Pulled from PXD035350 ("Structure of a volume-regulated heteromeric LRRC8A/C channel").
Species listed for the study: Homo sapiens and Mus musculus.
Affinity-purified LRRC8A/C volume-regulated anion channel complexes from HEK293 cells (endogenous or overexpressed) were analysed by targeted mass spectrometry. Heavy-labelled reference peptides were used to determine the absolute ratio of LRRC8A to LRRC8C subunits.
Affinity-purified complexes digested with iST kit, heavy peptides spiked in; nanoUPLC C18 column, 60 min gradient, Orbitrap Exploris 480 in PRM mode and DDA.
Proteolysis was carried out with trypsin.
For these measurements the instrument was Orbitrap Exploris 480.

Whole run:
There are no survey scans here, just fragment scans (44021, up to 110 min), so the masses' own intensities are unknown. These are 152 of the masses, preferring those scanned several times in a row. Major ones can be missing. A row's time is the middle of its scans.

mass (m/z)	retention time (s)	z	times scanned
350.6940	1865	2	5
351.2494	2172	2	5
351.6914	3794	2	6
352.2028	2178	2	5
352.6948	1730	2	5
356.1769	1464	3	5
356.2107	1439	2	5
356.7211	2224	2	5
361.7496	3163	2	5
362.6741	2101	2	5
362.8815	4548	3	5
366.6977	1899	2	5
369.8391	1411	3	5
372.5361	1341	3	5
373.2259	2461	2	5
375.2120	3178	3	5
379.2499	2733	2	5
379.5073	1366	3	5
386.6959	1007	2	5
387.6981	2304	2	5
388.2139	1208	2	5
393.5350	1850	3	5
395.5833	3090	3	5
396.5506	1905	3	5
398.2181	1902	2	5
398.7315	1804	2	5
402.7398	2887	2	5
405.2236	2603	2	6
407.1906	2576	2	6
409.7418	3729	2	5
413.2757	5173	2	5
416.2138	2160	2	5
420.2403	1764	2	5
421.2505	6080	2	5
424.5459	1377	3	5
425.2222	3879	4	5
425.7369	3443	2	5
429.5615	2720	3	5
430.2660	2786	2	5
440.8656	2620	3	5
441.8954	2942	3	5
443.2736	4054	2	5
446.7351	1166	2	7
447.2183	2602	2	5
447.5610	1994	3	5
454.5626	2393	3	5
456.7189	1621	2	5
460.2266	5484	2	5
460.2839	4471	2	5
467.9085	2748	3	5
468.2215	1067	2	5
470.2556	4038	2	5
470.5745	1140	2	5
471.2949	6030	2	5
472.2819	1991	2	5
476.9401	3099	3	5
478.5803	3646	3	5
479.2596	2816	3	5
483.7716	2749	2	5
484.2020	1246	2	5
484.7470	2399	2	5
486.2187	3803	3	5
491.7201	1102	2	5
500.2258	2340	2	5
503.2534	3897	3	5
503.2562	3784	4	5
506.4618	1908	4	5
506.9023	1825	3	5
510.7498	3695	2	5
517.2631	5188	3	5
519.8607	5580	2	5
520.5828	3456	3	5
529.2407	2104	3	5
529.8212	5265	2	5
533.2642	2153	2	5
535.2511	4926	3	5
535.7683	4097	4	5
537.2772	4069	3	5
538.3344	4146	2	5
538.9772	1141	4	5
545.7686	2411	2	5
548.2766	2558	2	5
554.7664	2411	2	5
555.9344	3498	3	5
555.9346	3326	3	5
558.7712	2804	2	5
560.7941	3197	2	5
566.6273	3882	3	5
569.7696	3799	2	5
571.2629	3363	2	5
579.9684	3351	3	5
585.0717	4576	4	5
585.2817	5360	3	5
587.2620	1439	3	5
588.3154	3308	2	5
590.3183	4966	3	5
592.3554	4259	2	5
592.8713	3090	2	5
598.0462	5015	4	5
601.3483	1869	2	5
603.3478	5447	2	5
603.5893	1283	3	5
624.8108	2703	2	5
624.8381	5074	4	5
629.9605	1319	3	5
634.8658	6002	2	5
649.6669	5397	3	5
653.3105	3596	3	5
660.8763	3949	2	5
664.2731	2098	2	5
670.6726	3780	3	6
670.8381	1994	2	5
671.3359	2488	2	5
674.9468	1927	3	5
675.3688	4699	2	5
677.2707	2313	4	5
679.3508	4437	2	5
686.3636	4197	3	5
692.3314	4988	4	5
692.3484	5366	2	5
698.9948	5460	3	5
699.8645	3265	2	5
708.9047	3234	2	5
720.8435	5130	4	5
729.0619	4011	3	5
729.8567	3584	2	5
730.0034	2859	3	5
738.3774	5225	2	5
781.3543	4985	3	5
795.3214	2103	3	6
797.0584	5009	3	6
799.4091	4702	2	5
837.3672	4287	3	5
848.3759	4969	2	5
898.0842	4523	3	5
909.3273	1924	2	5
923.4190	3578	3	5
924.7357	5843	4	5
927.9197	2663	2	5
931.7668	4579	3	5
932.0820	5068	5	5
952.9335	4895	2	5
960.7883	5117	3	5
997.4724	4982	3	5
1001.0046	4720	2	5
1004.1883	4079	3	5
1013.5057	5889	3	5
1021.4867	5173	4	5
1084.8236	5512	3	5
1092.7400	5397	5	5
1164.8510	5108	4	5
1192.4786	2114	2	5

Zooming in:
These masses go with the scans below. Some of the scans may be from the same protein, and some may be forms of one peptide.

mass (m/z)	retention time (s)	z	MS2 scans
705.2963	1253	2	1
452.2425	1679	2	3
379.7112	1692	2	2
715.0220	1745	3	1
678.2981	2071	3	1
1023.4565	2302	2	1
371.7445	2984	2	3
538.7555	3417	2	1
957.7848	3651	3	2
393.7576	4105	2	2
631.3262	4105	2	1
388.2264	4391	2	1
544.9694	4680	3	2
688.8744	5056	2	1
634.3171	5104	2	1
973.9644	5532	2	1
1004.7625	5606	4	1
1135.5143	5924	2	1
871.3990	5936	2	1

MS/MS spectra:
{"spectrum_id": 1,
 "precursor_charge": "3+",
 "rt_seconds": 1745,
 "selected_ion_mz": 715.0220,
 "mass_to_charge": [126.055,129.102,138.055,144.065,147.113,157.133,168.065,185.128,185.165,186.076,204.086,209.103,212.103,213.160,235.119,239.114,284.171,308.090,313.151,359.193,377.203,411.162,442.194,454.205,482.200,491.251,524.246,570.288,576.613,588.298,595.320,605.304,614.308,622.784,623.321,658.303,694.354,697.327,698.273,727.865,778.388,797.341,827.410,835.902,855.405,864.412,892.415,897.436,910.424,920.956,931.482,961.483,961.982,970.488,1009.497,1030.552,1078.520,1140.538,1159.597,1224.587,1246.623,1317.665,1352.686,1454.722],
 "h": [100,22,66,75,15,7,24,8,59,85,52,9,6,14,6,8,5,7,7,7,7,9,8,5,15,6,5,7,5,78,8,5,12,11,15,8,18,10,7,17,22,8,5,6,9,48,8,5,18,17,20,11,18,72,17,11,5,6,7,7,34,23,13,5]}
Putative IDs:
- VIGDTHASEVSQKPNTEK and O-linked sugar of composition HexNAc1 (+203.079 Da), position not fixed by the fragments (90%)
Fragment assignments: 147.113 y1; 377.203 y3; 491.251 y4; 588.298 y5; 931.482 y8; 1030.552 y9; 1159.597 y10; 1246.623 y11; 1317.665 y12; 1454.722 y13; 727.865 y13++; 778.388 y14++; 835.902 y15++; 864.412 y16++; 576.613 y16+++; 920.956 y17++; 614.308 y17+++; 213.160 b2; 694.354 b7; 910.424 b9; 1009.497 b10; 1224.587 b12; 1352.686 b13; 897.436 b17++; 129.102 y1-H2O; 359.193 y3-H2O; 570.288 y5-H2O; 855.405 y16-H2O++; 605.304 b6-H2O; 892.415 b9-H2O; 1078.520 b11-H2O; 185.165 a2; 138.055 ox HexNAc fragment; 144.065 ox HexNAc fragment; 168.065 ox HexNAc-2H2O; 186.076 ox HexNAc-H2O; 204.086 ox HexNAc; 970.488 Y0++; 209.103 int HA; 212.103 int PN; 239.114 int TH; 313.151 int PNT; 411.162 int GDTH; 442.194 int PNTE

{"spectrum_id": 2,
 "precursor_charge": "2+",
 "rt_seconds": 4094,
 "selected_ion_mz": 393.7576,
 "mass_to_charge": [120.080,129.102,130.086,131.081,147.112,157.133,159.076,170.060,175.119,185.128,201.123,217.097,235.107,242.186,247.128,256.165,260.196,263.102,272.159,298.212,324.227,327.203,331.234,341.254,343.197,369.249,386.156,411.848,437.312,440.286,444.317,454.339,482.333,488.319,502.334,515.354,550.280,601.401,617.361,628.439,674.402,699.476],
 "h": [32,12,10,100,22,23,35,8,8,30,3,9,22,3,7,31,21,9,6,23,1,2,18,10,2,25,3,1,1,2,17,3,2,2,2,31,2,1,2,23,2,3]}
Putative IDs:
- SALALAIK (99%)
Fragment assignments: 147.112 y1; 260.196 y2; 331.234 y3; 444.317 y4; 515.354 y5; 628.439 y6; 699.476 y7; 159.076 b2; 272.159 b3; 343.197 b4; 129.102 y1-H2O; 130.086 y1-NH3; 242.186 y2-H2O; 131.081 a2; 157.133 int AL-CO; 185.128 int AL; 256.165 int ALA; 298.212 int LAL; 369.249 int ALAL

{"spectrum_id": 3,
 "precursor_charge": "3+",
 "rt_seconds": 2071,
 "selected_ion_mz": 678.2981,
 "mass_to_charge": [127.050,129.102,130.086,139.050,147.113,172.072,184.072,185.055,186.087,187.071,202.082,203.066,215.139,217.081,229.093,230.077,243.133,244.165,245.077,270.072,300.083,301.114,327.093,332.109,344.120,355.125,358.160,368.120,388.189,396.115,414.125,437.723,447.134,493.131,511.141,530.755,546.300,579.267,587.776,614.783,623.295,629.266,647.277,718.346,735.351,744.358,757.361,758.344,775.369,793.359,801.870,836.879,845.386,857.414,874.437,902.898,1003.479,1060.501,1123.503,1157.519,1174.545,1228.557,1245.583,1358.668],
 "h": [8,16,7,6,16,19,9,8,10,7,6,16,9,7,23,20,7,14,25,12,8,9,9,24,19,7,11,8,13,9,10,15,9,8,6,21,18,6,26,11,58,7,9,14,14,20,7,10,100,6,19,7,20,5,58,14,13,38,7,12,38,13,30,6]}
Putative IDs:
- GGNDSDELANGEVGGDRNEK (99%)
Fragment assignments: 147.113 y1; 546.300 y4; 718.346 y6; 775.369 y7; 388.189 y7++; 874.437 y8; 437.723 y8++; 1003.479 y9; 1060.501 y10; 530.755 y10++; 1174.545 y11; 587.776 y11++; 1245.583 y12; 623.295 y12++; 1358.668 y13; 744.358 y14++; 801.870 y15++; 845.386 y16++; 902.898 y17++; 229.093 b3; 344.120 b4; 129.102 y1-H2O; 130.086 y1-NH3; 757.361 y7-H2O; 758.344 y7-NH3; 857.414 y8-NH3; 1157.519 y11-NH3; 579.267 y11-NH3++; 1228.557 y12-NH3; 614.783 y12-NH3++; 735.351 y14-H2O++; 793.359 y15-NH3++; 836.879 y16-NH3++; 327.093 b4-NH3; 414.125 b5-NH3; 172.072 int GN; 185.055 int DS-H2O; 186.087 int AN; 187.071 int GE; 202.082 int ND-CO; 203.066 int DS; 215.139 int EL-CO; 217.081 int DE-CO; 230.077 int ND; 243.133 int EL; 245.077 int DE; 301.114 int NGE; 332.109 int SDE; 358.160 int DEL; 447.134 int DSDE

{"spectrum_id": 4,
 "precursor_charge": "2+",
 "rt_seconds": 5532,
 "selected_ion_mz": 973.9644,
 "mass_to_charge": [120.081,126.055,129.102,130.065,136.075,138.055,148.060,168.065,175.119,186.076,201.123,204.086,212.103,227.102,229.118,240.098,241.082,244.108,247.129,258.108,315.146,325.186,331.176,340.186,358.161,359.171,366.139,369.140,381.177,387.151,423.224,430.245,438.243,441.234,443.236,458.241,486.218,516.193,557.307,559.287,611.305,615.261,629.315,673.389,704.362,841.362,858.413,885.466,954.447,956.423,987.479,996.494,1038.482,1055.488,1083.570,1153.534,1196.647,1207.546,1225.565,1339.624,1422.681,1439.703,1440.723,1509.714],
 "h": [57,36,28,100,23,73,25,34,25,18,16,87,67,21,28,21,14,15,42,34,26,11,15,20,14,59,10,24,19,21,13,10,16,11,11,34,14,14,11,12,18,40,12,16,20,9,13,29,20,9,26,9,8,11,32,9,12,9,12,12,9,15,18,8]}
Putative IDs:
- VEEQEPELTSTPNFVVE (99%)
Fragment assignments: 148.060 y1; 247.129 y2; 704.362 y6; 229.118 b2; 358.161 b3; 486.218 b4; 615.261 b5; 841.362 b7; 954.447 b8; 1055.488 b9; 1225.565 b11-H2O; 201.123 a2; 340.186 int PEL; 359.171 int PNF; 369.140 int EEQ-H2O; 387.151 int EEQ; 441.234 int PELT; 458.241 int PNFV; 516.193 int EEQE; 557.307 int PNFVV; 629.315 int PELTST; 120.081 imm. F

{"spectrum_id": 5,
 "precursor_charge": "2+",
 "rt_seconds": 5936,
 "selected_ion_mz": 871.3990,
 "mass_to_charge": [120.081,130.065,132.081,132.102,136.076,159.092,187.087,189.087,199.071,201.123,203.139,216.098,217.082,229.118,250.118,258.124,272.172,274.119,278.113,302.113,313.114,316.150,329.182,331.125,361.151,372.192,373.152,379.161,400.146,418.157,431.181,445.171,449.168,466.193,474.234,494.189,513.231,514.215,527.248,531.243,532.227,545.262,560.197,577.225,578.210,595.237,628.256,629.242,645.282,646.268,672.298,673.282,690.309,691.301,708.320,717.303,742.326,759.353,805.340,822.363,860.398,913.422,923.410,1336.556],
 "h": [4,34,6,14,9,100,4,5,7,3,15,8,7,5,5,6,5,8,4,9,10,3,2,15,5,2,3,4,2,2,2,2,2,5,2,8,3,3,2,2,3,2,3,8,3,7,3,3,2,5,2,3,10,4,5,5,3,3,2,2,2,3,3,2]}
Putative IDs:
- DTNYTLNTDSLDWAL (99%)
Fragment assignments: 132.102 y1; 203.139 y2; 217.082 b2; 331.125 b3; 494.189 b4; 595.237 b5; 708.320 b6; 822.363 b7; 923.410 b8; 199.071 b2-H2O; 313.114 b3-H2O; 577.225 b5-H2O; 578.210 b5-NH3; 690.309 b6-H2O; 805.340 b7-NH3; 1336.556 b12-NH3; 189.087 a2; 466.193 a4; 201.123 int SL; 216.098 int TN; 229.118 int LD; 250.118 int NY-CO; 258.124 int WA; 274.119 int DW-CO; 278.113 int NY; 302.113 int DW; 316.150 int DSL; 329.182 int TLN; 361.151 int TNY-H2O; 373.152 int DWA; 379.161 int TNY; 418.157 int NTDS; 136.076 imm. Y; 159.092 imm. W

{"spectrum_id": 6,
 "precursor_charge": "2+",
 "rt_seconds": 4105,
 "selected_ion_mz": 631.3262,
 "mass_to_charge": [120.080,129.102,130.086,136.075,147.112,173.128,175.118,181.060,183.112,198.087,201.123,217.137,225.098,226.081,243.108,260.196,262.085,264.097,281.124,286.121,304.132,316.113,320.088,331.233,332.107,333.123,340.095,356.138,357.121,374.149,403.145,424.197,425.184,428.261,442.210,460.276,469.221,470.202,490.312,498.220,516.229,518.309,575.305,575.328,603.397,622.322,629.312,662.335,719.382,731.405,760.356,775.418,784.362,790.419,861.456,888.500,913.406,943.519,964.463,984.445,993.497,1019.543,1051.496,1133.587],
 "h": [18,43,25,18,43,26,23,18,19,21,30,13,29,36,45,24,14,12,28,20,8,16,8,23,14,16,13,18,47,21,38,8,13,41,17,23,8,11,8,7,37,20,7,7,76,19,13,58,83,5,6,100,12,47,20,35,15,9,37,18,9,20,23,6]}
Putative IDs:
- QNMILSDEAIK (99%)
Fragment assignments: 147.112 y1; 260.196 y2; 331.233 y3; 460.276 y4; 575.305 y5; 662.335 y6; 775.418 y7; 888.500 y8; 1019.543 y9; 1133.587 y10; 243.108 b2; 374.149 b3; 129.102 y1-H2O; 130.086 y1-NH3; 225.098 b2-H2O; 226.081 b2-NH3; 356.138 b3-H2O; 357.121 b3-NH3; 469.221 b4-H2O; 470.202 b4-NH3; 784.362 b7-H2O; 913.406 b8-H2O; 984.445 b9-H2O; 622.322 prec-H2O++; 173.128 int LS-CO; 183.112 int LS-H2O; 201.123 int LS; 316.113 int DEA; 332.107 int SDE; 403.145 int SDEA

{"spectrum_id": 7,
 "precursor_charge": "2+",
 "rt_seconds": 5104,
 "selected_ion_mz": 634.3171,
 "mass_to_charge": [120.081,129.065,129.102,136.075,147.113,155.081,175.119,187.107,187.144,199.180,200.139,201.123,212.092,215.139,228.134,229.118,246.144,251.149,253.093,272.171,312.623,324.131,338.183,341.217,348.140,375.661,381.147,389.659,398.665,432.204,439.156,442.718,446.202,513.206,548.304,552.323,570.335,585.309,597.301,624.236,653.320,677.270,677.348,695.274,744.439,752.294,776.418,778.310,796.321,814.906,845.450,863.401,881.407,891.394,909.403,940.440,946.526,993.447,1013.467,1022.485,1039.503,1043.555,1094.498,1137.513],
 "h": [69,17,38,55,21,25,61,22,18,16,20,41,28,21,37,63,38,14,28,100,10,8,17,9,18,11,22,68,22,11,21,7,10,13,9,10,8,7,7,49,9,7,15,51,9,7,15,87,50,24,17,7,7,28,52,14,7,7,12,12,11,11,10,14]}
Putative IDs:
- HDADGQATLLNL (99%)
Fragment assignments: 246.144 y2; 253.093 b2; 324.131 b3; 439.156 b4; 624.236 b6; 312.623 b6++; 695.274 b7; 348.140 b7++; 796.321 b8; 398.665 b8++; 909.403 b9; 1022.485 b10; 228.134 y2-H2O; 229.118 y2-NH3; 341.217 y3-H2O; 778.310 b8-H2O; 389.659 b8-H2O++; 891.394 b9-H2O; 446.202 b9-H2O++; 881.407 a9; 187.144 int TL-CO; 215.139 int TL

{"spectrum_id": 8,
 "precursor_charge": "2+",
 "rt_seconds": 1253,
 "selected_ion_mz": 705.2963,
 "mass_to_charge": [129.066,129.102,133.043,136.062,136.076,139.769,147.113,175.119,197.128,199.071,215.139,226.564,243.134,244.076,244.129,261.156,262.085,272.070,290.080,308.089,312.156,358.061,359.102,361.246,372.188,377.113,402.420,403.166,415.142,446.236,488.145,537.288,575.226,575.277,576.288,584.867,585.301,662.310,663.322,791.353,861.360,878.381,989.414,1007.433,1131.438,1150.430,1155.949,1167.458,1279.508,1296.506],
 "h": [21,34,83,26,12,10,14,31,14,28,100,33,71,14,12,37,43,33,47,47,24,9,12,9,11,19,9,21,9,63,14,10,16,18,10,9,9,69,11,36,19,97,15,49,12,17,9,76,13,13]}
Putative IDs:
- LEC[+57.0215]ESESEGQNK (99%)
Fragment assignments: 147.113 y1; 261.156 y2; 446.236 y4; 575.277 y5; 662.310 y6; 791.353 y7; 878.381 y8; 1007.433 y9; 1167.458 y10; 1296.506 y11; 243.134 b2; 403.166 b3; 129.102 y1-H2O; 244.129 y2-NH3; 372.188 y3-NH3; 861.360 y8-NH3; 989.414 y9-H2O; 1150.430 y10-NH3; 575.226 y10-H2O++; 215.139 a2; 262.085 int EC[+57.0215]-CO; 272.070 int EC[+57.0215]-H2O; 290.080 int EC[+57.0215]; 359.102 int C[+57.0215]ES-H2O; 377.113 int C[+57.0215]ES; 133.043 imm. C(cam)

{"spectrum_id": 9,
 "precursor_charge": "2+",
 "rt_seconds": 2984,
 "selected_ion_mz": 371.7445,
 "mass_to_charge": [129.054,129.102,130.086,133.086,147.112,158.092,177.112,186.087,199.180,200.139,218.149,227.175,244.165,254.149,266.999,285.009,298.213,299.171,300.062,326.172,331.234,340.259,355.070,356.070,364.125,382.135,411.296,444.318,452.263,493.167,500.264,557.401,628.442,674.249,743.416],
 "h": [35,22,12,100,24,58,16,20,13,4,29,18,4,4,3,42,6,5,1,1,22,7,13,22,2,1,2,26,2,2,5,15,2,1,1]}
Putative IDs:
- QGLLAIK (40%)
- QGLLALK (40%)
These differ only by I and L, which have the same mass.
Fragment assignments, taking the likeliest candidate: 147.112 y1; 331.234 y3; 444.318 y4; 557.401 y5; 186.087 b2; 299.171 b3; 129.102 y1-H2O; 130.086 y1-NH3; 158.092 a2; 298.213 int LLA; 411.296 int LLAI

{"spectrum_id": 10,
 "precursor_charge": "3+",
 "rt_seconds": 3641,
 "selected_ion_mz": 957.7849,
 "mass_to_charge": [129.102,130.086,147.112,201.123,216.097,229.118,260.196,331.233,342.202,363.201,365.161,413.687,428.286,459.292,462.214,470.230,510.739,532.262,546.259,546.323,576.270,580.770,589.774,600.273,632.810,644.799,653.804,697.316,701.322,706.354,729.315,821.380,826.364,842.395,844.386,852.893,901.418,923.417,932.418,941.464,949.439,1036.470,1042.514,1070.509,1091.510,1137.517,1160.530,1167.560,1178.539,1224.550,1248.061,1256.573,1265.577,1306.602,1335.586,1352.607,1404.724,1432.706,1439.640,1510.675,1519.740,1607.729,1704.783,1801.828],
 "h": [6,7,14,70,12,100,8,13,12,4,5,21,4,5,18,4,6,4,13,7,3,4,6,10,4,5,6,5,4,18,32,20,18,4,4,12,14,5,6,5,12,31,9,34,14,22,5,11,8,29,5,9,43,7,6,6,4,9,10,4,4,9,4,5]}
Putative IDs:
- DLLPSGSRDEPPPASQSTSQDC[+57.0215]SQALK (99%)
Fragment assignments: 147.112 y1; 260.196 y2; 331.233 y3; 459.292 y4; 546.323 y5; 706.354 y6; 821.380 y7; 949.439 y8; 1036.470 y9; 1137.517 y10; 1224.550 y11; 1352.607 y12; 1439.640 y13; 1510.675 y14; 1607.729 y15; 1704.783 y16; 852.893 y16++; 1801.828 y17; 901.418 y17++; 1265.577 y24++; 229.118 b2; 342.202 b3; 941.464 b9; 1070.509 b10; 1167.560 b11; 632.810 b12++; 1432.706 b14; 1519.740 b15; 129.102 y1-H2O; 130.086 y1-NH3; 932.418 y8-NH3; 1335.586 y12-NH3; 844.386 y16-NH3++; 1256.573 y24-H2O++; 201.123 a2; 1042.514 a10; 216.097 int SQ; 363.201 int PPPA; 600.273 int PSGSRD

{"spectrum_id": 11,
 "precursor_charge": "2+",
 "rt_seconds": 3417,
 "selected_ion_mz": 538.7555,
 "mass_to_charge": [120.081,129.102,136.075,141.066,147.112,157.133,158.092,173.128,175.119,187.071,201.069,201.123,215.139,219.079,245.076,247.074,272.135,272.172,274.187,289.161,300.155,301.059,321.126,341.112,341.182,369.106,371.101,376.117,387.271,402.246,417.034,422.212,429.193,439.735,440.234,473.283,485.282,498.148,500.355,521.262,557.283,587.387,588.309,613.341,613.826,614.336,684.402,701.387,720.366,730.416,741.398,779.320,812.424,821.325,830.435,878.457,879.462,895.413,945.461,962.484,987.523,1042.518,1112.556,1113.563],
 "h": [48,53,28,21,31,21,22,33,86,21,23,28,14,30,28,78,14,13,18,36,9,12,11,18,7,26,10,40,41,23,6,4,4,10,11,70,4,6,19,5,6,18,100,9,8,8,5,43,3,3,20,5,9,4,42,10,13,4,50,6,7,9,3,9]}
Putative IDs:
- MDEIDAIGGR (99%)
Fragment assignments: 175.119 y1; 289.161 y3; 402.246 y4; 473.283 y5; 588.309 y6; 701.387 y7; 830.435 y8; 945.461 y9; 247.074 b2; 376.117 b3; 158.092 y1-NH3; 272.135 y3-NH3; 812.424 y8-H2O; 219.079 a2; 187.071 int DA; 245.076 int DE; 300.155 int IDA

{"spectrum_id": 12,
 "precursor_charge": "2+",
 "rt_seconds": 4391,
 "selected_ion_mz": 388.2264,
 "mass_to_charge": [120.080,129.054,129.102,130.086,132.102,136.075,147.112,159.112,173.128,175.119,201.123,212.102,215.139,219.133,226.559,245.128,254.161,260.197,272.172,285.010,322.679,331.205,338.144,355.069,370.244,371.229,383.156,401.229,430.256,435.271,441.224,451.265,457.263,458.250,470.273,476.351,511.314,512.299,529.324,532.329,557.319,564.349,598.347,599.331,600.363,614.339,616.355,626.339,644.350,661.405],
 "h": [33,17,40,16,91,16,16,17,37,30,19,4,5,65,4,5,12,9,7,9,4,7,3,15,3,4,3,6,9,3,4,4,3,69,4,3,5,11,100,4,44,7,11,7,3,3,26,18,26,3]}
Putative IDs:
- RPFGVSL (95%)
Fragment assignments: 132.102 y1; 219.133 y2; 254.161 b2; 401.229 b3; 458.250 b4; 557.319 b5; 644.350 b6; 322.679 b6++; 201.123 y2-H2O; 441.224 b4-NH3; 626.339 b6-H2O; 430.256 a4; 529.324 a5; 616.355 a6; 245.128 int PF; 120.080 imm. F

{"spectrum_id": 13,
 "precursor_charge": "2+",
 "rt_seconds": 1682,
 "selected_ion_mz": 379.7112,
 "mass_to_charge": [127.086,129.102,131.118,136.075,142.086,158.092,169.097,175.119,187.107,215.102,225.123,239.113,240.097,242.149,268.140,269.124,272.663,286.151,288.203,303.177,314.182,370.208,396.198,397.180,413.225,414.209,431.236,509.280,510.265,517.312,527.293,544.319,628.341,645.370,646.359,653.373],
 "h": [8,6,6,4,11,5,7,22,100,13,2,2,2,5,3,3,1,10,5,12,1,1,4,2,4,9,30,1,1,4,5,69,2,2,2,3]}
Putative IDs: unknown

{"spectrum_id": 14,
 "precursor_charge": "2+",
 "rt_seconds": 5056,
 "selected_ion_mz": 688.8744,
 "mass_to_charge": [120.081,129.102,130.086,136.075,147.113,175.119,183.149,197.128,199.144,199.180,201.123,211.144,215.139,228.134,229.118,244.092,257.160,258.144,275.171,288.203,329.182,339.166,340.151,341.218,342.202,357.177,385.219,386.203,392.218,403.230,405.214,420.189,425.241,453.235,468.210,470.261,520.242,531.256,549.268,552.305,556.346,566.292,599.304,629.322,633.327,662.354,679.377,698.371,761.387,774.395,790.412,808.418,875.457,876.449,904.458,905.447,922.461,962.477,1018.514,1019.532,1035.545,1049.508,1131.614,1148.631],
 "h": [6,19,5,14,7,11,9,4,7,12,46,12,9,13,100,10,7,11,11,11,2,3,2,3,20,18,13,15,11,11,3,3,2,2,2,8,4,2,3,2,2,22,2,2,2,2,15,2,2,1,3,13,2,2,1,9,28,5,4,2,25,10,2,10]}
Putative IDs:
- VEILNELYQQK (99%)
Fragment assignments: 147.113 y1; 275.171 y2; 403.230 y3; 566.292 y4; 679.377 y5; 808.418 y6; 922.461 y7; 1035.545 y8; 1148.631 y9; 229.118 b2; 342.202 b3; 698.371 b6; 129.102 y1-H2O; 130.086 y1-NH3; 257.160 y2-H2O; 258.144 y2-NH3; 385.219 y3-H2O; 386.203 y3-NH3; 549.268 y4-NH3; 662.354 y5-NH3; 790.412 y6-H2O; 904.458 y7-H2O; 1018.514 y8-NH3; 552.305 b5-NH3; 201.123 a2; 228.134 int LN; 244.092 int NE; 339.166 int LNE-H2O; 341.218 int ILN; 357.177 int LNE; 405.214 int LYQ; 420.189 int YQQ; 470.261 int EILN; 520.242 int NELY; 136.075 imm. Y

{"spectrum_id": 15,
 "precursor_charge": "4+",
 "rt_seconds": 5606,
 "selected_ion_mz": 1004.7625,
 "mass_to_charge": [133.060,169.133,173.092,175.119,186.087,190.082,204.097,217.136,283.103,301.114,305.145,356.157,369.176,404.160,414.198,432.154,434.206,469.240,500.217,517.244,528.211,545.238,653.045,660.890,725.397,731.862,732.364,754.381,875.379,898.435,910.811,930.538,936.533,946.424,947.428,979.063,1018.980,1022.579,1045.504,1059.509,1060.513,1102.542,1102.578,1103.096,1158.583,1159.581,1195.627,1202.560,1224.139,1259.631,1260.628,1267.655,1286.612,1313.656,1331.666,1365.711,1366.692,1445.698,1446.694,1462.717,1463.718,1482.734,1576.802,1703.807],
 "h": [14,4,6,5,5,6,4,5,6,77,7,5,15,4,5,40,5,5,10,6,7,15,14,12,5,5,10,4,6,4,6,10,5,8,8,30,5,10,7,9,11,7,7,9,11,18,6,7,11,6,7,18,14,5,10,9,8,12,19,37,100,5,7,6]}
Putative IDs:
- RGPLSQN[+0.9840]GSFGPSPVSGGEC[+57.0215]SPPLTVEPPVRPLSATLNR (90%)
Fragment assignments: 175.119 y1; 660.890 y12++; 930.538 y17++; 979.063 y18++; 653.045 y18+++; 1022.579 y19++; 1195.627 y22++; 1224.139 y23++; 1267.655 y24++; 1365.711 y26++; 910.811 y26+++; 754.381 b7; 898.435 b9; 1045.504 b10; 1286.612 b13; 1482.734 b15; 301.114 int QN[+0.9840]G

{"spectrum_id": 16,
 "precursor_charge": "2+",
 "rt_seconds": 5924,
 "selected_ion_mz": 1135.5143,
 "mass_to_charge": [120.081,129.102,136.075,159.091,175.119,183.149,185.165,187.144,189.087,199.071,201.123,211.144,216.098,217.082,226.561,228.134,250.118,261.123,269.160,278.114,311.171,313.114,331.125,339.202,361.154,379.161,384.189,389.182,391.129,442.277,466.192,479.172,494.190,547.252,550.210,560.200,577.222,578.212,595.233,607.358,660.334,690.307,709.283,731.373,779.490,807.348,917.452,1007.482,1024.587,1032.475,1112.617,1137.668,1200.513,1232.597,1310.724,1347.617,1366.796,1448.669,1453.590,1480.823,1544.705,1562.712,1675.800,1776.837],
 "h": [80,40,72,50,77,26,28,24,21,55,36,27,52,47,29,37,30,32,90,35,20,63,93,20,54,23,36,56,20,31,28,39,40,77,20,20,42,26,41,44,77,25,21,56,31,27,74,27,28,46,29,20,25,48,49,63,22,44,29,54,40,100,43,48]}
Compared with scan 5, the neutral mass is about 528.23 Da heavier. The peaks in common include scan 5's b2, b3, b4 and b5. Moved by the same mass: that scan's y1 to 660.334 (y5 here), y2 to 731.373 (y6 here).
Putative IDs:
- DTNYTLNTDSLDWALYDHL (99%)
Fragment assignments: 269.160 y2; 384.189 y3; 547.252 y4; 660.334 y5; 731.373 y6; 917.452 y7; 1032.475 y8; 1232.597 y10; 1347.617 y11; 1448.669 y12; 1562.712 y13; 1675.800 y14; 1776.837 y15; 217.082 b2; 331.125 b3; 494.190 b4; 595.233 b5; 1544.705 y13-H2O; 199.071 b2-H2O; 313.114 b3-H2O; 577.222 b5-H2O; 578.212 b5-NH3; 690.307 b6-H2O; 189.087 a2; 466.192 a4; 201.123 int SL; 216.098 int TN; 228.134 int LN; 250.118 int NY-CO; 278.114 int NY; 361.154 int TNY-H2O; 379.161 int TNY; 136.075 imm. Y; 159.091 imm. W

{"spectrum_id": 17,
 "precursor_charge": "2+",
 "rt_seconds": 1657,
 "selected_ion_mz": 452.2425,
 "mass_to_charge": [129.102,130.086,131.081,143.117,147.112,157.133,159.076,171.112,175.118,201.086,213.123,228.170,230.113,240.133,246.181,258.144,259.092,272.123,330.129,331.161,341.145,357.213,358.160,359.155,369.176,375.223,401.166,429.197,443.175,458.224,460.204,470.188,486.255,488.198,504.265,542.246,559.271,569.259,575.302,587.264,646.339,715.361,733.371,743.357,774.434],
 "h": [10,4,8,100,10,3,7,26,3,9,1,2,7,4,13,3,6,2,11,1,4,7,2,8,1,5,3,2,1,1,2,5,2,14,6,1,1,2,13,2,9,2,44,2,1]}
Putative IDs:
- AVSAAEEVK (99%)
Fragment assignments: 147.112 y1; 246.181 y2; 375.223 y3; 504.265 y4; 575.302 y5; 646.339 y6; 733.371 y7; 171.112 b2; 258.144 b3; 129.102 y1-H2O; 130.086 y1-NH3; 228.170 y2-H2O; 357.213 y3-H2O; 486.255 y4-H2O; 715.361 y7-H2O; 240.133 b3-H2O; 143.117 a2; 131.081 int SA-CO; 159.076 int SA; 201.086 int AE; 230.113 int SAA; 259.092 int EE; 272.123 int AAE; 330.129 int AEE; 358.160 int EEV; 359.155 int SAAE; 401.166 int AAEE; 429.197 int AEEV

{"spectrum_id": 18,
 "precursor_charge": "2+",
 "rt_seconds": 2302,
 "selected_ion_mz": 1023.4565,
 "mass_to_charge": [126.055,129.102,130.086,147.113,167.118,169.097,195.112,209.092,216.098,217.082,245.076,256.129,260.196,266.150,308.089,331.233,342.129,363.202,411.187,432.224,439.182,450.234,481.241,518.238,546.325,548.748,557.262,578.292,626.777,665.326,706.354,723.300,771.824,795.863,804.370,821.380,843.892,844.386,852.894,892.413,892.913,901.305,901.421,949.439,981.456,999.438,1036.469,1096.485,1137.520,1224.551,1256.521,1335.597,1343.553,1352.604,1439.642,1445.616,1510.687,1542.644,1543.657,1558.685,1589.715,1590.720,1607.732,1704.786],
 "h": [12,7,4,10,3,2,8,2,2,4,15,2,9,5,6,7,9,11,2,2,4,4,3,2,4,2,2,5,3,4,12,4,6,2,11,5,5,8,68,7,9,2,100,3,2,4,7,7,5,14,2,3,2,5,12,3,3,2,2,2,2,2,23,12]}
Relative to scan 10, this peptide measures about 825.43 Da lighter. Recurring here: that scan's y11, y12, y13, y14, y15, y16, y16++ and y17++. Moved by the same mass: scan 10's b10 to 245.076 (b2 here), b11 to 342.129 (b3 here).
Putative IDs:
- DEPPPASQSTSQDC[+57.0215]SQALK (99%)
Fragment assignments: 147.113 y1; 260.196 y2; 331.233 y3; 546.325 y5; 706.354 y6; 821.380 y7; 949.439 y8; 1036.469 y9; 1137.520 y10; 1224.551 y11; 1352.604 y12; 1439.642 y13; 1510.687 y14; 1607.732 y15; 804.370 y15++; 1704.786 y16; 852.894 y16++; 901.421 y17++; 245.076 b2; 342.129 b3; 439.182 b4; 129.102 y1-H2O; 130.086 y1-NH3; 1589.715 y15-H2O; 795.863 y15-NH3++; 843.892 y16-H2O++; 844.386 y16-NH3++; 892.413 y17-H2O++; 892.913 y17-NH3++; 217.082 a2; 411.187 a4; 167.118 int PP-CO; 169.097 int PA; 195.112 int PP; 216.098 int SQ; 256.129 int PAS; 266.150 int PPA; 363.202 int PPPA; 450.234 int PPPAS; 481.241 int PPASQ; 578.292 int PPPASQ; 1590.720 y15-H2O isotope

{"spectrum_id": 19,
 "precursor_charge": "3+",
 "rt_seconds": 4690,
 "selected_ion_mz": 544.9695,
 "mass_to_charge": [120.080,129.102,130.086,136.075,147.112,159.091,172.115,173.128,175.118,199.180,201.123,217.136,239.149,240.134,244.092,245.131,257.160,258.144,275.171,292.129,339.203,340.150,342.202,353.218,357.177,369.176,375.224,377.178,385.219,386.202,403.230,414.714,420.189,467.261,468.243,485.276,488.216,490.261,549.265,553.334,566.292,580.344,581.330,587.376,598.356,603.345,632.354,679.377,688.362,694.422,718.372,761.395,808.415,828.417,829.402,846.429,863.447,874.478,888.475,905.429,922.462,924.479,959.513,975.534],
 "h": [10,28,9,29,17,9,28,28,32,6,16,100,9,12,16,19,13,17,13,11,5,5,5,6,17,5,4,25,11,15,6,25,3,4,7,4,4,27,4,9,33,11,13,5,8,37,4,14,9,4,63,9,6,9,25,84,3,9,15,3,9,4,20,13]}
Relative to scan 14, this peptide measures about 256.15 Da heavier. The peaks in common include that scan's y1, y2, y3, y4, y5, y6 and y7. Moved by the same mass: scan 14's b2 to 485.276 (b4 here), b3 to 598.356 (b5 here).
Putative IDs:
- QKVEILNELYQQK (99%)
Fragment assignments: 147.112 y1; 275.171 y2; 403.230 y3; 566.292 y4; 679.377 y5; 808.415 y6; 922.462 y7; 257.160 b2; 485.276 b4; 598.356 b5; 129.102 y1-H2O; 130.086 y1-NH3; 258.144 y2-NH3; 385.219 y3-H2O; 386.202 y3-NH3; 549.265 y4-NH3; 905.429 y7-NH3; 239.149 b2-H2O; 240.134 b2-NH3; 120.080 b2-H2O++; 339.203 b3-NH3; 467.261 b4-H2O; 468.243 b4-NH3; 580.344 b5-H2O; 581.330 b5-NH3; 342.202 int VEI; 357.177 int LNE; 420.189 int YQQ; 136.075 imm. Y

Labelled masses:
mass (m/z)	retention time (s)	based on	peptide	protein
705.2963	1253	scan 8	LEC[+57.0215]ESESEGQNK	MIA3
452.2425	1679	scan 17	AVSAAEEVK	MIA3
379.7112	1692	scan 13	unlabelled	-
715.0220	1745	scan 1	VIGDTHASEVSQKPNTEK with O-linked sugar of composition HexNAc1 (+203.079 Da) (unlocalised)	MIA3
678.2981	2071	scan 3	GGNDSDELANGEVGGDRNEK	MIA3
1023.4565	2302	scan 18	DEPPPASQSTSQDC[+57.0215]SQALK	MIA3
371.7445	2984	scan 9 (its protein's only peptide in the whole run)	QGLLAIK (I or L uncertain)	SPEN (or a close relative) (rests on one peptide)
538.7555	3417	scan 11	MDEIDAIGGR	PSMC6
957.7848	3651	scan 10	DLLPSGSRDEPPPASQSTSQDC[+57.0215]SQALK	MIA3
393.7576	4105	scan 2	SALALAIK	PSMA4
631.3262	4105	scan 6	QNMILSDEAIK	MIA3
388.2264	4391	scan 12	RPFGVSL	PSMA4 (or a close relative)
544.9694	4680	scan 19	QKVEILNELYQQK	MIA3
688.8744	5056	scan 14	VEILNELYQQK	MIA3
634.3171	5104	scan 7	HDADGQATLLNL	PSMD3
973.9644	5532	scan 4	VEEQEPELTSTPNFVVE	C1QBP
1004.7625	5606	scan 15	RGPLSQN[+0.9840]GSFGPSPVSGGEC[+57.0215]SPPLTVEPPVRPLSATLNR	MIA3
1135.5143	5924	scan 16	DTNYTLNTDSLDWALYDHL	C1QBP
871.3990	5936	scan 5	DTNYTLNTDSLDWAL	C1QBP

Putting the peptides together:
- Scans 1, 3, 6, 8, 10, 14, 15, 17, 18 and 19: 10 peptides of Transport and Golgi organization protein 1 homolog (MIA3, Q5JRA6). These scans cover residues 1089-1106, 1254-1264, 1415-1446, 1518-1530, 1559-1567, 1658-1696 and 1878-1904 of its 1907 residues.
- Scans 2 and 12: 2 peptides of Proteasome subunit alpha type-4 (PSMA4, P25789). These scans cover residues 128-134 and 188-195 of its 261 residues. 1 of the peptides could also come from a close relative.
- Scans 4, 5 and 16: 3 peptides of Complement component 1 Q subcomponent-binding protein, mitochondrial (C1QBP, Q07021). These scans cover residues 155-171 and 221-239 of its 282 residues.